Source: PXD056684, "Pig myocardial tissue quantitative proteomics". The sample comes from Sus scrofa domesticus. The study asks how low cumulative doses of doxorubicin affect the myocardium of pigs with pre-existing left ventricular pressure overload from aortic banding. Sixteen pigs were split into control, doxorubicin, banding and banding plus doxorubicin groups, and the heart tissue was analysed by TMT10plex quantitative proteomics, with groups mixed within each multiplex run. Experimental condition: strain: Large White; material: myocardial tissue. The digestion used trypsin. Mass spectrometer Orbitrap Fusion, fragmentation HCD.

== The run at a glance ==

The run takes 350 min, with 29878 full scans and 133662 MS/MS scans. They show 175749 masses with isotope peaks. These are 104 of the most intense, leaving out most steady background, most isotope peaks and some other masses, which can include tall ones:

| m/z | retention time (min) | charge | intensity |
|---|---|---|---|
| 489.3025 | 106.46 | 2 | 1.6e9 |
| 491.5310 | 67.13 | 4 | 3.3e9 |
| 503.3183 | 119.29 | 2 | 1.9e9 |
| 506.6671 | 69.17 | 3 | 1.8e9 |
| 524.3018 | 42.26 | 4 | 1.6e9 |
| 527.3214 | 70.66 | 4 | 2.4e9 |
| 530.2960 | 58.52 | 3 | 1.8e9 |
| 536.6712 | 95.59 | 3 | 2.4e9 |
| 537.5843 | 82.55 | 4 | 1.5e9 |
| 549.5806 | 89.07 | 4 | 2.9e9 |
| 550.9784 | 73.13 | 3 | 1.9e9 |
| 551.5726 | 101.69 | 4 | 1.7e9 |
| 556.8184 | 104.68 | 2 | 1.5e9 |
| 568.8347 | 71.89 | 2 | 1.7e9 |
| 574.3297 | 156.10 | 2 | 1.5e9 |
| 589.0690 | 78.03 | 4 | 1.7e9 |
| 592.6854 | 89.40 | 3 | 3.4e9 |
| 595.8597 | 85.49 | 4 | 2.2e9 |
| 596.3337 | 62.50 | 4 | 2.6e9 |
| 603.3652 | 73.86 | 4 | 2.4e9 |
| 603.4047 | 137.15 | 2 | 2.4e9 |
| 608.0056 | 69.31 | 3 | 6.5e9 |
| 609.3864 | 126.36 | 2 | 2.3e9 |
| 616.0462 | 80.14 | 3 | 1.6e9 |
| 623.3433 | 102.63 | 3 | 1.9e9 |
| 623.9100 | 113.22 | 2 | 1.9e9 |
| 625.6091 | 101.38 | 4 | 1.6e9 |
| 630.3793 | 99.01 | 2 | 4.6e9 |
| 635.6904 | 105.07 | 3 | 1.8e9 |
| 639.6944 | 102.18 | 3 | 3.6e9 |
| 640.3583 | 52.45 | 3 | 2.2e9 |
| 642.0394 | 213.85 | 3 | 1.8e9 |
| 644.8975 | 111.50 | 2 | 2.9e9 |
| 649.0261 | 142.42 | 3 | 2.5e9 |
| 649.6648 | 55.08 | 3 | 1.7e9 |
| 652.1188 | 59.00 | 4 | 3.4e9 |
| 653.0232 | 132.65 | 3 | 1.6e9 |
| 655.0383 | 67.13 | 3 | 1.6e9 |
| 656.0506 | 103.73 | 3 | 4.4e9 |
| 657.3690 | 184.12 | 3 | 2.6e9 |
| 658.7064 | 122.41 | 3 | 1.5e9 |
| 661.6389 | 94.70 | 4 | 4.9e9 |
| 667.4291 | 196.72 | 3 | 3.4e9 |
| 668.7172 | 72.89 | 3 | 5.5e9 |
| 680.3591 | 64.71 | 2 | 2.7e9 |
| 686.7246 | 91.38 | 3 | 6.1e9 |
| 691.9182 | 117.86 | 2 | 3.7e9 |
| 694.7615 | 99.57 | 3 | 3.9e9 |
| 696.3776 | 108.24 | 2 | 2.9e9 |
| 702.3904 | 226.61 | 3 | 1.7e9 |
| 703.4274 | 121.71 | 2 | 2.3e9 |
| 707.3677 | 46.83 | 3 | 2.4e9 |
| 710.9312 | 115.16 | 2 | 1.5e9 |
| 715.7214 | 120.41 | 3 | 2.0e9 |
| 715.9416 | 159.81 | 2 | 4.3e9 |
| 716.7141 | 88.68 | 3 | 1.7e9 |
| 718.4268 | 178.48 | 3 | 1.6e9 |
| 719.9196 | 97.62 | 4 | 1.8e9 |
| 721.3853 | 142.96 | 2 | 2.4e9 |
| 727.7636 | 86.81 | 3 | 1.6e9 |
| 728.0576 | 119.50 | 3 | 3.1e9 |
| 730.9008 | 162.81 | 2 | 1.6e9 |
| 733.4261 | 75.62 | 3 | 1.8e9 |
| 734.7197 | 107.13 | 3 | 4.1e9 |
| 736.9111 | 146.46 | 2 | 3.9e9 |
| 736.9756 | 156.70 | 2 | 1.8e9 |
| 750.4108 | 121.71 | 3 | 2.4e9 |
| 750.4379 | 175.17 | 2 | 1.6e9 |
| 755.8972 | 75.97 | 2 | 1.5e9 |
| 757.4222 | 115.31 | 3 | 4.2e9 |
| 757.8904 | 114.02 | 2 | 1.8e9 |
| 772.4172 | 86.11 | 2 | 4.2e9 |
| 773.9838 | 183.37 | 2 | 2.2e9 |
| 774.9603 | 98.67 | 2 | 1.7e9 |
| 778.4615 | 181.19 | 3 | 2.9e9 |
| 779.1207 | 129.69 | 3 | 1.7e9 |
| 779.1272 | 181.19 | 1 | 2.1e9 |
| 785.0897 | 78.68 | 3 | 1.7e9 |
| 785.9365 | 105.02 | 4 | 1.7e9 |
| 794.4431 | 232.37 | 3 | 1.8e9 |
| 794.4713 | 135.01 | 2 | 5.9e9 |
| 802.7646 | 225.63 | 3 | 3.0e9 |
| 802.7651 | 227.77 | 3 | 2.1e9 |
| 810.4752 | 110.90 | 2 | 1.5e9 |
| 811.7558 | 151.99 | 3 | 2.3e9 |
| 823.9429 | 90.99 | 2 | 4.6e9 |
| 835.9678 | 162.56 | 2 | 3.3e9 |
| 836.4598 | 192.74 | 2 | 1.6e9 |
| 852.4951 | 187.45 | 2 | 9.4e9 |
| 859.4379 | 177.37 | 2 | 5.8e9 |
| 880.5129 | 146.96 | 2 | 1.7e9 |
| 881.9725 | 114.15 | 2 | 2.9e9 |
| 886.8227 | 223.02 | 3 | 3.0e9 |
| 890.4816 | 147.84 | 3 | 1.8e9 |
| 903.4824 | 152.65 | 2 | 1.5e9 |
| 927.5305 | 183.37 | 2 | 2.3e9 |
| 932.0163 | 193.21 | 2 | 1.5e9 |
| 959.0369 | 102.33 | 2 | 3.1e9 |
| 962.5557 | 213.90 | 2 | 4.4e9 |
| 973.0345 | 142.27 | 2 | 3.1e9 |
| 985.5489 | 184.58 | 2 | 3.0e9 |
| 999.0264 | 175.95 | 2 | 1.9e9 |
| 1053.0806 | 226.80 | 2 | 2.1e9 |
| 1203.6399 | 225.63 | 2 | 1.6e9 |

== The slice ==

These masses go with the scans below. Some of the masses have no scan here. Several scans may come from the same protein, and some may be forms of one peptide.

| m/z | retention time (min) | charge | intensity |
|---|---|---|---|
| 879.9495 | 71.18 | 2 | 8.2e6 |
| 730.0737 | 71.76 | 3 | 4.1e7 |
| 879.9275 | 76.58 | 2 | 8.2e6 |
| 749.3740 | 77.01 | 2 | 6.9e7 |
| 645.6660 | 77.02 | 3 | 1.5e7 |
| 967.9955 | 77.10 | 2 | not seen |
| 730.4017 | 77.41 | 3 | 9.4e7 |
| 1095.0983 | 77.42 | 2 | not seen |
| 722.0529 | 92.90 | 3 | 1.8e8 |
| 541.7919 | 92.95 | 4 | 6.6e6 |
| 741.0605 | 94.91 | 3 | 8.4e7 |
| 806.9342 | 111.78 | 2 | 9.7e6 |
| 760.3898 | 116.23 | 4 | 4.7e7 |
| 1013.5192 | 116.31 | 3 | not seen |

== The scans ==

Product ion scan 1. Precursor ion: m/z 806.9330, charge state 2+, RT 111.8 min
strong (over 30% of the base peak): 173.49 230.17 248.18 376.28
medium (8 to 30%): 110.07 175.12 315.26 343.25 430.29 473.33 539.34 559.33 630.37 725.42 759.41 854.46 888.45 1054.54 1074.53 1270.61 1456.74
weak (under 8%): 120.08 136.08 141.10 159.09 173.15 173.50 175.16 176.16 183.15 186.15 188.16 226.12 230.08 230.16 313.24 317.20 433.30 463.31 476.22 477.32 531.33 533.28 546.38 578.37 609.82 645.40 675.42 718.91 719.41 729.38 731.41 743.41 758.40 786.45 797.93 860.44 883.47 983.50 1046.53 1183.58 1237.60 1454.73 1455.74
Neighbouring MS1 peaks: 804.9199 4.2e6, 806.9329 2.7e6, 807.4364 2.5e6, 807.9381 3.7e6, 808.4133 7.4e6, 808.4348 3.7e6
Call: [TMT6plex]-ISEAEEWYK[TMT6plex]
Conf.: high, 99%
Protein: Desmin (DES, P02540)
Peak identities:
  376.28 y1 +K[TMT6plex]
  539.34 y2 +Y
  725.42 y3 +W
  854.46 y4 +E
  983.50 y5 +E
  1054.54 y6 +A
  1183.58 y7 +E
  1270.61 y8 +S
  343.25 b1 +[TMT6plex]-I
  430.29 b2 +S
  559.33 b3 +E
  630.37 b4 +A
  759.41 b5 +E
  888.45 b6 +E
  1074.53 b7 +W
  1237.60 b8 +Y
  315.26 a1
  531.33 a3
  731.41 a5
  1046.53 a7
  797.93 p-H2O 2+
  136.08 Imm-Y
  159.09 Imm-W
  230.17 cleaved tag

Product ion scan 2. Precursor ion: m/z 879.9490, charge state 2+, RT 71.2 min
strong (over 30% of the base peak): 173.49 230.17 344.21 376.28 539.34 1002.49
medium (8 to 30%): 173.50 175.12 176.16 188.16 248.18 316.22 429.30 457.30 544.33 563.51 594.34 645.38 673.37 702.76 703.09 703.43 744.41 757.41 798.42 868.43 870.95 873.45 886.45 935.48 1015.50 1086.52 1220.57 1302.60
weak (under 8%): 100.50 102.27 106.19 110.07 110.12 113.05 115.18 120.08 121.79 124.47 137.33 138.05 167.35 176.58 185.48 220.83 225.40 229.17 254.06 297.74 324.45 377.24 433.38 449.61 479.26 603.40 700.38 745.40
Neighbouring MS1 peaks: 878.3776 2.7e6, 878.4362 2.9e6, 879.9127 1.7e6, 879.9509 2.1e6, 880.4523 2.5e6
Relative to scan 1, the neutral mass is about 146.03 Da heavier. Recurring here: that scan's y1 and y2. Moved by the same mass: that scan's b7 to 1220.57 (b8 here).
Call: [TMT6plex]-NISEAEEW[Dioxidation]YK[TMT6plex]
Conf.: fairly high, 90%
Protein: Desmin (DES, P02540)
Peak identities:
  376.28 y1 +K[TMT6plex]
  539.34 y2 +Y
  757.41 y3 +W[Dioxidation]
  886.45 y4 +E
  1015.50 y5 +E
  1302.60 y8 +SEA
  344.21 b1 +[TMT6plex]-N
  457.30 b2 +I
  544.33 b3 +S
  673.37 b4 +E
  744.41 b5 +A
  873.45 b6 +E
  1002.49 b7 +E
  1220.57 b8 +W[Dioxidation]
  868.43 y4-H2O
  316.22 a1
  429.30 a2
  645.38 a4
  870.95 p-H2O 2+
  230.17 cleaved tag

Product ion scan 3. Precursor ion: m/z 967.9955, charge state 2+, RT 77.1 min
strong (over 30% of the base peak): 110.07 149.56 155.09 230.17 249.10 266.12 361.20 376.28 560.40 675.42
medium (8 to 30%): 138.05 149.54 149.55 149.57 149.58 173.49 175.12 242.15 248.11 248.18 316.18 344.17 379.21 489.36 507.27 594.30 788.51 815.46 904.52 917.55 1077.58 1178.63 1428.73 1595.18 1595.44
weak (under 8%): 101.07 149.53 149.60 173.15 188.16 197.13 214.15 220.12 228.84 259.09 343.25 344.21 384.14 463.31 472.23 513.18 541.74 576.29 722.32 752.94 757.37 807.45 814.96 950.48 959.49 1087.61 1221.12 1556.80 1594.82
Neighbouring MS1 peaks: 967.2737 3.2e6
Call: HQIQSYTC[Carbamidomethyl]EIDALK[TMT6plex]
Conf.: high, 99%
Protein: Desmin (DES, P02540)
Peak identities:
  376.28 y1 +K[TMT6plex]
  489.36 y2 +L
  560.40 y3 +A
  675.42 y4 +D
  788.51 y5 +I
  917.55 y6 +E
  1077.58 y7 +C[Carbamidomethyl]
  1178.63 y8 +T
  1428.73 y10 +SY
  1556.80 y11 +Q
  266.12 b2 +HQ
  379.21 b3 +I
  507.27 b4 +Q
  594.30 b5 +S
  757.37 b6 +Y
  248.11 b2-H2O
  249.10 b2-NH3
  361.20 b3-H2O
  576.29 b5-H2O
  959.49 p-NH3 2+
  214.15 int(QI-CO)
  242.15 int(QI)
  101.07 Imm-Q
  110.07 Imm-H
  230.17 cleaved tag

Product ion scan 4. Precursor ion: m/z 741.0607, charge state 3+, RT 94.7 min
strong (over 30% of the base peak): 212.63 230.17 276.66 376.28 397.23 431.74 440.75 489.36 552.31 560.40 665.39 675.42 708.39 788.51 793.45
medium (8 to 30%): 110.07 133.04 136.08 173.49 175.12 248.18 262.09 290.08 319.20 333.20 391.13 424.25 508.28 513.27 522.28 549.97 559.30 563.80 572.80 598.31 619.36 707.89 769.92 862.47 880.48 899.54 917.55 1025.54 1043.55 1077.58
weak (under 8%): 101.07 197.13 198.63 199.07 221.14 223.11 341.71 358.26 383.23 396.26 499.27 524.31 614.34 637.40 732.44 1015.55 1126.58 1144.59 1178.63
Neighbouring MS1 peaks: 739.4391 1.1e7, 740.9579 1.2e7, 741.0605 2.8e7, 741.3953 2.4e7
Compared with scan 3, the neutral mass is about 286.18 Da heavier. Recurring here: scan 3's y1, y2, y3, y4, y5, y6, y7 and y8. Shifted by that mass: that scan's b2 to 552.31, b3 to 665.39, b4 to 793.45, b5 to 880.48, b6 to 1043.55.
Call: [TMT6plex]-H[Carbamidomethyl]QIQSYTC[Carbamidomethyl]EIDALK[TMT6plex]
Conf.: fairly high, 90%
Protein: Desmin (DES, P02540)
Peak identities:
  376.28 y1 +K[TMT6plex]
  489.36 y2 +L
  560.40 y3 +A
  675.42 y4 +D
  788.51 y5 +I
  917.55 y6 +E
  1077.58 y7 +C[Carbamidomethyl]
  1178.63 y8 +T
  424.25 b1 +[TMT6plex]-H[Carbamidomethyl]
  212.63 b1 2+
  552.31 b2 +Q
  276.66 b2 2+
  665.39 b3 +I
  333.20 b3 2+
  793.45 b4 +Q
  397.23 b4 2+
  880.48 b5 +S
  440.75 b5 2+
  1043.55 b6 +Y
  522.28 b6 2+
  1144.59 b7 +T
  572.80 b7 2+
  358.26 y1-H2O
  899.54 y6-H2O
  862.47 b5-H2O
  431.74 b5-H2O 2+
  1025.54 b6-H2O
  513.27 b6-H2O 2+
  1126.58 b7-H2O
  563.80 b7-H2O 2+
  396.26 a1
  524.31 a2
  637.40 a3
  1015.55 a6
  262.09 int(TC[Carbamidomethyl])
  290.08 int(C[Carbamidomethyl]E)
  391.13 int(TC[Carbamidomethyl]E)
  101.07 Imm-Q
  110.07 Imm-H
  133.04 Imm-C(cam)
  136.08 Imm-Y
  230.17 cleaved tag

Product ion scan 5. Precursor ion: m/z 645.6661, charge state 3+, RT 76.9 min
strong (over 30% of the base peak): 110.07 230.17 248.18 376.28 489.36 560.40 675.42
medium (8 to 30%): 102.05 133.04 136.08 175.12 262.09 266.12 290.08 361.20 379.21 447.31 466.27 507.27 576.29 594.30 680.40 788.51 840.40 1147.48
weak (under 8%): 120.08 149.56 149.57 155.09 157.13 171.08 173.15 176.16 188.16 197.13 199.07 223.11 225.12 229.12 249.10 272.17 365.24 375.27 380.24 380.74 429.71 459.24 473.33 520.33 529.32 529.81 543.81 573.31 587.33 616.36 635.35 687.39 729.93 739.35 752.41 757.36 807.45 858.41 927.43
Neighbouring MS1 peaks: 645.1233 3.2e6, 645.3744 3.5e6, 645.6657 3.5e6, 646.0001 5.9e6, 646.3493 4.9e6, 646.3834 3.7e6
The same neutral mass as scan 3, in a different charge state and at about the same time. Recurring here: that scan's b4, b5, b6, y1, y2, y3, y4 and y5.
Call: HQIQSYTC[Carbamidomethyl]EIDALK[TMT6plex]
Conf.: high, 99%
Protein: Desmin (DES, P02540)
Peak identities:
  376.28 y1 +K[TMT6plex]
  489.36 y2 +L
  560.40 y3 +A
  675.42 y4 +D
  788.51 y5 +I
  266.12 b2 +HQ
  379.21 b3 +I
  507.27 b4 +Q
  594.30 b5 +S
  757.36 b6 +Y
  858.41 b7 +T
  429.71 b7 2+
  1147.48 b9 +C[Carbamidomethyl]E
  249.10 b2-NH3
  361.20 b3-H2O
  576.29 b5-H2O
  739.35 b6-H2O
  840.40 b7-H2O
  229.12 int(ID)
  262.09 int(TC[Carbamidomethyl])
  290.08 int(C[Carbamidomethyl]E)
  102.05 Imm-E
  110.07 Imm-H
  133.04 Imm-C(cam)
  136.08 Imm-Y
  230.17 cleaved tag

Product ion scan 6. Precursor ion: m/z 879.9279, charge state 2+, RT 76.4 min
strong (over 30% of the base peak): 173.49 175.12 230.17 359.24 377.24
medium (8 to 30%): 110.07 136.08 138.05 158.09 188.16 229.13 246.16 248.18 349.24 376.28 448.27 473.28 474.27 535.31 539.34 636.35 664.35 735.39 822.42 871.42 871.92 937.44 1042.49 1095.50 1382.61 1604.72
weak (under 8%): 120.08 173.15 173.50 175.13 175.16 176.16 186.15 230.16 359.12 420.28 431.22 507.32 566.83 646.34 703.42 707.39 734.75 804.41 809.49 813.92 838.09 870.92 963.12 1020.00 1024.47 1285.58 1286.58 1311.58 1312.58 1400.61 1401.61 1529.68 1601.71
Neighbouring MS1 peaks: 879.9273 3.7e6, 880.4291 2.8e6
Call: [TMT6plex]-FASEASGYQDN[Deamidated]IAR
Conf.: fairly high, 95%
Protein: Desmin (DES, P02540)
Peak identities:
  175.12 y1 +R
  246.16 y2 +A
  359.24 y3 +I
  474.27 y4 +N[Deamidated]
  937.44 y8
  1024.47 y9 +S
  1095.50 y10 +A
  1311.58 y12 +SE
  1382.61 y13 +A
  377.24 b1 +[TMT6plex]-F
  448.27 b2 +A
  535.31 b3 +S
  664.35 b4 +E
  735.39 b5 +A
  822.42 b6 +S
  1042.49 b8 +GY
  1285.58 b10 +QD
  1400.61 b11 +N[Deamidated]
  158.09 y1-NH3
  229.13 y2-NH3
  646.34 b4-H2O
  804.41 b6-H2O
  349.24 a1
  420.28 a2
  507.32 a3
  636.35 a4
  707.39 a5
  870.92 p-H2O 2+
  359.12 int(QDN[Deamidated])
  120.08 Imm-F
  136.08 Imm-Y
  230.17 cleaved tag
  1312.58 y12 iso1
  1401.61 b11 iso1

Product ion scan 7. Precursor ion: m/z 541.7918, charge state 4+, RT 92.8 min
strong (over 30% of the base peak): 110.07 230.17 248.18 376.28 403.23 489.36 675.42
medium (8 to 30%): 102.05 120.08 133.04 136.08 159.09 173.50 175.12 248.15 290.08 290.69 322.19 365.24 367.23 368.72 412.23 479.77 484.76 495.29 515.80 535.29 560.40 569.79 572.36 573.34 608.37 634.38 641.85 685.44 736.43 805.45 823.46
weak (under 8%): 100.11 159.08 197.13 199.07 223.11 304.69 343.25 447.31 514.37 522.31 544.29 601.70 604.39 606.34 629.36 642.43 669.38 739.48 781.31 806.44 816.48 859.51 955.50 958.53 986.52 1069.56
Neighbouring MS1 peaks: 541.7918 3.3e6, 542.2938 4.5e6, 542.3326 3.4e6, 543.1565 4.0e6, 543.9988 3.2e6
Relative to scan 4, the neutral mass is about 57.02 Da lighter. Shared peaks include scan 4's y1, y2, y3 and y4. Moved by the same mass, divided by the ion's charge: that scan's b1 to 367.23, b2 to 495.29, b2 2+ to 248.15, b3 to 608.37, b3 2+ to 304.69.
Call: [TMT6plex]-HQIQSYTC[Carbamidomethyl]EIDALK[TMT6plex]
Conf.: high, 99%
Protein: Desmin (DES, P02540)
Peak identities:
  376.28 y1 +K[TMT6plex]
  489.36 y2 +L
  560.40 y3 +A
  675.42 y4 +D
  367.23 b1 +[TMT6plex]-H
  495.29 b2 +Q
  248.15 b2 2+
  608.37 b3 +I
  304.69 b3 2+
  736.43 b4 +Q
  368.72 b4 2+
  823.46 b5 +S
  412.23 b5 2+
  986.52 b6 +Y
  544.29 b7 2+ +T
  805.45 b5-H2O
  806.44 b5-NH3
  403.23 b5-H2O 2+
  484.76 b6-H2O 2+
  1069.56 b7-H2O
  535.29 b7-H2O 2+
  958.53 a6
  290.08 int(C[Carbamidomethyl]E)
  102.05 Imm-E
  110.07 Imm-H
  133.04 Imm-C(cam)
  136.08 Imm-Y
  230.17 cleaved tag

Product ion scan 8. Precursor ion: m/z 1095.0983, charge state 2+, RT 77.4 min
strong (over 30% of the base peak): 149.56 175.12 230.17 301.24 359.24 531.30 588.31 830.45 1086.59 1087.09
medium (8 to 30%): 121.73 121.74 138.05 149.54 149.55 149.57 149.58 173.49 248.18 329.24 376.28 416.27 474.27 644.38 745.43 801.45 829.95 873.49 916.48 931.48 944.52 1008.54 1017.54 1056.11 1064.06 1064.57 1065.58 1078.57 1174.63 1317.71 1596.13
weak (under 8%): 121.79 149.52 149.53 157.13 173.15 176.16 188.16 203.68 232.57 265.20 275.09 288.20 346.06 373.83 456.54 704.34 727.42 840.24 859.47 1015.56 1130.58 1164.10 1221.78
Call: [TMT6plex]-VSDLTQAANK[TMT6plex]N[Deamidated]NDALR
Conf.: fairly high, 90%
Runners-up: [TMT6plex]-VSDLTQAAN[Deamidated]K[TMT6plex]NNDALR (very low, 5%)
Positional isomers that this scan does not fully resolve.
Protein: Desmin (DES, P02540)
Peak identities, assuming the first:
  175.12 y1 +R
  288.20 y2 +L
  359.24 y3 +A
  474.27 y4 +D
  588.31 y5 +N
  1174.63 y8 +NK[TMT6plex]N[Deamidated]
  829.95 y13 2+
  329.24 b1 +[TMT6plex]-V
  416.27 b2 +S
  531.30 b3 +D
  644.38 b4 +L
  745.43 b5 +T
  873.49 b6 +Q
  944.52 b7 +A
  1015.56 b8 +A
  801.45 b11 2+ +NK[TMT6plex]N[Deamidated]
  727.42 b5-H2O
  301.24 a1
  1086.59 p-NH3 2+
  230.17 cleaved tag
  1087.09 p-NH3 2+ iso1

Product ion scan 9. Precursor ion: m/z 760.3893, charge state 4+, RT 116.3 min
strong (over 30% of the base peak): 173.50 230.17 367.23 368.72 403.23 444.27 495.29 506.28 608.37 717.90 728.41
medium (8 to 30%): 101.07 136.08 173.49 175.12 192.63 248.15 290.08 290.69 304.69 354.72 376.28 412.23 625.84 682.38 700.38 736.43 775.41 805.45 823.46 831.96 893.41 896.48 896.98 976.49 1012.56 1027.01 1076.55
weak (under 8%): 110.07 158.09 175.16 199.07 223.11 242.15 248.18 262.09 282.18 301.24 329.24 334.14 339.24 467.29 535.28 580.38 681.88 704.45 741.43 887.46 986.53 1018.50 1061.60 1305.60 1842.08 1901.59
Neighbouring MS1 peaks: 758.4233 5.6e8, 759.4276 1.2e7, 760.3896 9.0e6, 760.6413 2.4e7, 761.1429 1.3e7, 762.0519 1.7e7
Compared with scan 7, this peptide measures about 874.39 Da heavier. Recurring here: that scan's b2 2+, b3, b3 2+, b4, b4 2+, b5, b5 2+ and b6.
Call: [TMT6plex]-HQIQSYTC[Carbamidomethyl]EIDALK[TMT6plex]GTNDSLMR
Conf.: high, 99%
Protein: Desmin (DES, P02540)
Peak identities:
  175.12 y1 +R
  506.28 y4 +SLM
  893.41 y8
  625.84 y9 2+ +K[TMT6plex]
  682.38 y10 2+ +L
  717.90 y11 2+ +A
  775.41 y12 2+ +D
  831.96 y13 2+ +I
  896.48 y14 2+ +E
  976.49 y15 2+ +C[Carbamidomethyl]
  1027.01 y16 2+ +T
  367.23 b1 +[TMT6plex]-H
  495.29 b2 +Q
  248.15 b2 2+
  608.37 b3 +I
  304.69 b3 2+
  736.43 b4 +Q
  368.72 b4 2+
  823.46 b5 +S
  412.23 b5 2+
  986.53 b6 +Y
  158.09 y1-NH3
  887.46 y14-H2O 2+
  1018.50 y16-NH3 2+
  805.45 b5-H2O
  403.23 b5-H2O 2+
  535.28 b7-H2O 2+
  339.24 a1
  467.29 a2
  580.38 a3
  242.15 int(QI)
  262.09 int(TC[Carbamidomethyl])
  290.08 int(C[Carbamidomethyl]E)
  101.07 Imm-Q
  110.07 Imm-H
  136.08 Imm-Y
  230.17 cleaved tag
  896.98 y14 2+ iso1

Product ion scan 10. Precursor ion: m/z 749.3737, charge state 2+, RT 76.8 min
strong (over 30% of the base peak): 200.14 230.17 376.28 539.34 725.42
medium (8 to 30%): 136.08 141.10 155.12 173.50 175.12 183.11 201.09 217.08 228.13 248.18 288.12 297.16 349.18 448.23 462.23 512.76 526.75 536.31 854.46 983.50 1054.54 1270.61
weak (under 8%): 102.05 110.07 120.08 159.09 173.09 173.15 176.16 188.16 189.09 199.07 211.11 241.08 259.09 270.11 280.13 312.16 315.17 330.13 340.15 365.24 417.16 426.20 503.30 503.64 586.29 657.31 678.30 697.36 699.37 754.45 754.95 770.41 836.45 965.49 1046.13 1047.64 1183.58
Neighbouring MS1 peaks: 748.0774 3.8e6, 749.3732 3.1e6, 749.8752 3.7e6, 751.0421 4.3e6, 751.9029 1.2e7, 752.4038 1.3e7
Compared with scan 1, the neutral mass is about 115.12 Da lighter. The peaks in common include scan 1's y1, y2, y3, y4, y5, y6, y7 and y8. Moved by the same mass: scan 1's b1 to 228.13 (b2 here), b2 to 315.17 (b3 here).
Call: NISEAEEWYK[TMT6plex]
Conf.: high, 99%
Protein: Desmin (DES, P02540)
Peak identities:
  376.28 y1 +K[TMT6plex]
  539.34 y2 +Y
  725.42 y3 +W
  854.46 y4 +E
  983.50 y5 +E
  1054.54 y6 +A
  1183.58 y7 +E
  1270.61 y8 +S
  228.13 b2 +NI
  315.17 b3 +S
  836.45 y4-H2O
  965.49 y5-H2O
  211.11 b2-NH3
  297.16 b3-H2O
  426.20 b4-H2O
  200.14 a2
  173.09 int(EA-CO)
  189.09 int(SE-CO)
  199.07 int(SE-H2O)
  201.09 int(EA)
  217.08 int(SE)
  241.08 int(EE-H2O)
  259.09 int(EE)
  270.11 int(SEA-H2O)
  288.12 int(SEA)
  330.13 int(EAE)
  417.16 int(SEAE)
  102.05 Imm-E
  136.08 Imm-Y
  159.09 Imm-W
  230.17 cleaved tag

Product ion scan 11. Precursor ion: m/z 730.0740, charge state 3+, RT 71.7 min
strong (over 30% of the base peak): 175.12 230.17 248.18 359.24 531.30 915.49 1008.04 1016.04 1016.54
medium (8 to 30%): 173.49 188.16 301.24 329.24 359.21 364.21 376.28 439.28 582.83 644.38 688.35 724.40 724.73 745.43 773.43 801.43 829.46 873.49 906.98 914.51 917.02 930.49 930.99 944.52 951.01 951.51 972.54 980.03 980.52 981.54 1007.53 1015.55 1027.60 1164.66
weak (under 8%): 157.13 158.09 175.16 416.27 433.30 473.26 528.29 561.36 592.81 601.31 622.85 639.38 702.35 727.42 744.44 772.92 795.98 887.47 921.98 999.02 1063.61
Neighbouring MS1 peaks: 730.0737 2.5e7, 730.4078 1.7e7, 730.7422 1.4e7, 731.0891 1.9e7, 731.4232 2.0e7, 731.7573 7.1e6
Against scan 8, this peptide measures about 0.98 Da lighter. Recurring here: scan 8's b2, b3, b4, b5, b6, b7, y1 and y3. Moved by the same mass, divided by the ion's charge: scan 8's y13 2+ to 829.46.
Call: [TMT6plex]-VSDLTQAANK[TMT6plex]NNDALR
Conf.: high, 99%
Protein: Desmin (DES, P02540)
Peak identities:
  175.12 y1 +R
  359.24 y3 +AL
  702.35 y6 +NND
  622.85 y9 2+ +ANK[TMT6plex]
  772.92 y12 2+ +TQA
  829.46 y13 2+ +L
  930.49 y15 2+ +SD
  329.24 b1 +[TMT6plex]-V
  416.27 b2 +S
  531.30 b3 +D
  644.38 b4 +L
  745.43 b5 +T
  873.49 b6 +Q
  944.52 b7 +A
  915.49 b13 2+
  951.01 b14 2+ +A
  158.09 y1-NH3
  921.98 y15-NH3 2+
  727.42 b5-H2O
  906.98 b13-NH3 2+
  301.24 a1
  724.40 p-NH3 3+
  230.17 cleaved tag
  724.73 p-NH3 3+ iso1
  930.99 y15 2+ iso1
  951.51 b14 2+ iso1

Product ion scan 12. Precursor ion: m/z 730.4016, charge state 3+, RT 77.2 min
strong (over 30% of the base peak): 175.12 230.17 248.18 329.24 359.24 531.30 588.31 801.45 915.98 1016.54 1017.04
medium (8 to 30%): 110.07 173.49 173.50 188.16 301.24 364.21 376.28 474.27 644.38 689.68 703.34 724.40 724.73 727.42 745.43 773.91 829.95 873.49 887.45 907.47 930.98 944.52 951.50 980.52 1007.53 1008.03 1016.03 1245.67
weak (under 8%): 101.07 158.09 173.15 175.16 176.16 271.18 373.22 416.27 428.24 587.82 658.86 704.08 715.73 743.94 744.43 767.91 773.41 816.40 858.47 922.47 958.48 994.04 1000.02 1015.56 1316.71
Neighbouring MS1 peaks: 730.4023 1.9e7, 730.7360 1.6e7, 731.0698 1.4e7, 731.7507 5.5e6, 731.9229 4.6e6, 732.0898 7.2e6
The same neutral mass as scan 8, at another charge and at about the same time. The peaks in common include scan 8's b7, b8, b11 2+, y1, y3, y4, y5 and y13 2+.
Call: [TMT6plex]-VSDLTQAANK[TMT6plex]N[Deamidated]NDALR
Conf.: high, 99%
Protein: Desmin (DES, P02540)
Peak identities:
  175.12 y1 +R
  359.24 y3 +AL
  474.27 y4 +D
  588.31 y5 +N
  703.34 y6 +N[Deamidated]
  587.82 y8 2+ +NK[TMT6plex]
  1245.67 y9 +A
  1316.71 y10 +A
  658.86 y10 2+
  773.41 y12 2+ +TQ
  829.95 y13 2+ +L
  930.98 y15 2+ +SD
  329.24 b1 +[TMT6plex]-V
  416.27 b2 +S
  531.30 b3 +D
  644.38 b4 +L
  745.43 b5 +T
  873.49 b6 +Q
  944.52 b7 +A
  1015.56 b8 +A
  743.94 b10 2+ +NK[TMT6plex]
  801.45 b11 2+ +N[Deamidated]
  858.47 b12 2+ +N
  915.98 b13 2+ +D
  951.50 b14 2+ +A
  158.09 y1-NH3
  271.18 y2-NH3
  922.47 y15-NH3 2+
  727.42 b5-H2O
  907.47 b13-NH3 2+
  301.24 a1
  724.40 p-H2O 3+
  724.73 p-NH3 3+
  101.07 Imm-Q
  230.17 cleaved tag
  744.43 b10 2+ iso1
  773.91 y12 2+ iso1

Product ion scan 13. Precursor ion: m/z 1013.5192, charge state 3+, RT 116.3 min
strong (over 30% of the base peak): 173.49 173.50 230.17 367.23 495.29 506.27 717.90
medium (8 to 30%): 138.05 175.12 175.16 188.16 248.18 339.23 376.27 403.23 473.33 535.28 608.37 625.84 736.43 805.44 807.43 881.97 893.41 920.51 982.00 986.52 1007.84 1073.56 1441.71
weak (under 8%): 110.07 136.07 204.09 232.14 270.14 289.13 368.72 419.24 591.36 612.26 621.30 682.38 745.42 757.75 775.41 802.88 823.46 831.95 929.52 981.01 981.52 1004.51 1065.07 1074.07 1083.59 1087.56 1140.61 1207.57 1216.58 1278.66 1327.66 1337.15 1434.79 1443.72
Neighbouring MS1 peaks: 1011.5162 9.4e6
The same neutral mass as scan 9, at another charge and at about the same time. The peaks in common include that scan's y1, y4, y8, y9 2+, y10 2+, y11 2+, y12 2+ and y13 2+.
Call: [TMT6plex]-HQIQSYTC[Carbamidomethyl]EIDALK[TMT6plex]GTNDSLMR
Conf.: high, 99%
Protein: Desmin (DES, P02540)
Peak identities:
  175.12 y1 +R
  419.24 y3 +LM
  506.27 y4 +S
  621.30 y5 +D
  893.41 y8 +GTN
  625.84 y9 2+ +K[TMT6plex]
  682.38 y10 2+ +L
  1434.79 y11 +A
  717.90 y11 2+
  775.41 y12 2+ +D
  831.95 y13 2+ +I
  367.23 b1 +[TMT6plex]-H
  495.29 b2 +Q
  608.37 b3 +I
  736.43 b4 +Q
  368.72 b4 2+
  823.46 b5 +S
  986.52 b6 +Y
  1087.56 b7 +T
  802.88 b11 2+
  1073.56 b14 2+ +ALK[TMT6plex]
  289.13 y2-NH3
  1207.57 y19-NH3 2+
  1327.66 y21-H2O 2+
  805.44 b5-H2O
  403.23 b5-H2O 2+
  535.28 b7-H2O 2+
  339.23 a1
  1007.84 p-NH3 3+
  110.07 Imm-H
  136.07 Imm-Y
  230.17 cleaved tag

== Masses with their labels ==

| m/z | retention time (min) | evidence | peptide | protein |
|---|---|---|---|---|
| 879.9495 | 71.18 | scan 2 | [TMT6plex]-NISEAEEW[Dioxidation]YK[TMT6plex] | DES |
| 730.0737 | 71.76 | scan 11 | [TMT6plex]-VSDLTQAANK[TMT6plex]NNDALR | DES |
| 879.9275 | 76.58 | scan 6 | [TMT6plex]-FASEASGYQDN[Deamidated]IAR | DES |
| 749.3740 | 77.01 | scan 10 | NISEAEEWYK[TMT6plex] | DES |
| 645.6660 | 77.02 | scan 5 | HQIQSYTC[Carbamidomethyl]EIDALK[TMT6plex] | DES |
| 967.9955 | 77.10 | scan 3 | HQIQSYTC[Carbamidomethyl]EIDALK[TMT6plex] | DES |
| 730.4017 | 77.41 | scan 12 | [TMT6plex]-VSDLTQAANK[TMT6plex]N[Deamidated]NDALR | DES |
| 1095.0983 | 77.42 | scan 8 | [TMT6plex]-VSDLTQAANK[TMT6plex]N[Deamidated]NDALR (site uncertain) | DES |
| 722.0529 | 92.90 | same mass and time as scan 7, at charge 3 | [TMT6plex]-HQIQSYTC[Carbamidomethyl]EIDALK[TMT6plex] | DES |
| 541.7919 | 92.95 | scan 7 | [TMT6plex]-HQIQSYTC[Carbamidomethyl]EIDALK[TMT6plex] | DES |
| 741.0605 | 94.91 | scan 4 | [TMT6plex]-H[Carbamidomethyl]QIQSYTC[Carbamidomethyl]EIDALK[TMT6plex] | DES |
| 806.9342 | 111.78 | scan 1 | [TMT6plex]-ISEAEEWYK[TMT6plex] | DES |
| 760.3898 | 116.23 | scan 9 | [TMT6plex]-HQIQSYTC[Carbamidomethyl]EIDALK[TMT6plex]GTNDSLMR | DES |
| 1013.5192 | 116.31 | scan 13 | [TMT6plex]-HQIQSYTC[Carbamidomethyl]EIDALK[TMT6plex]GTNDSLMR | DES |

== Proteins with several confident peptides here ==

- Scans 1, 2, 3, 4, 5, 6, 7, 8, 9, 10, 11, 12 and 13: 6 peptides of Desmin (DES, P02540). These scans cover residues 289-298, 301-316, 327-348 and 357-370 of its 471 residues.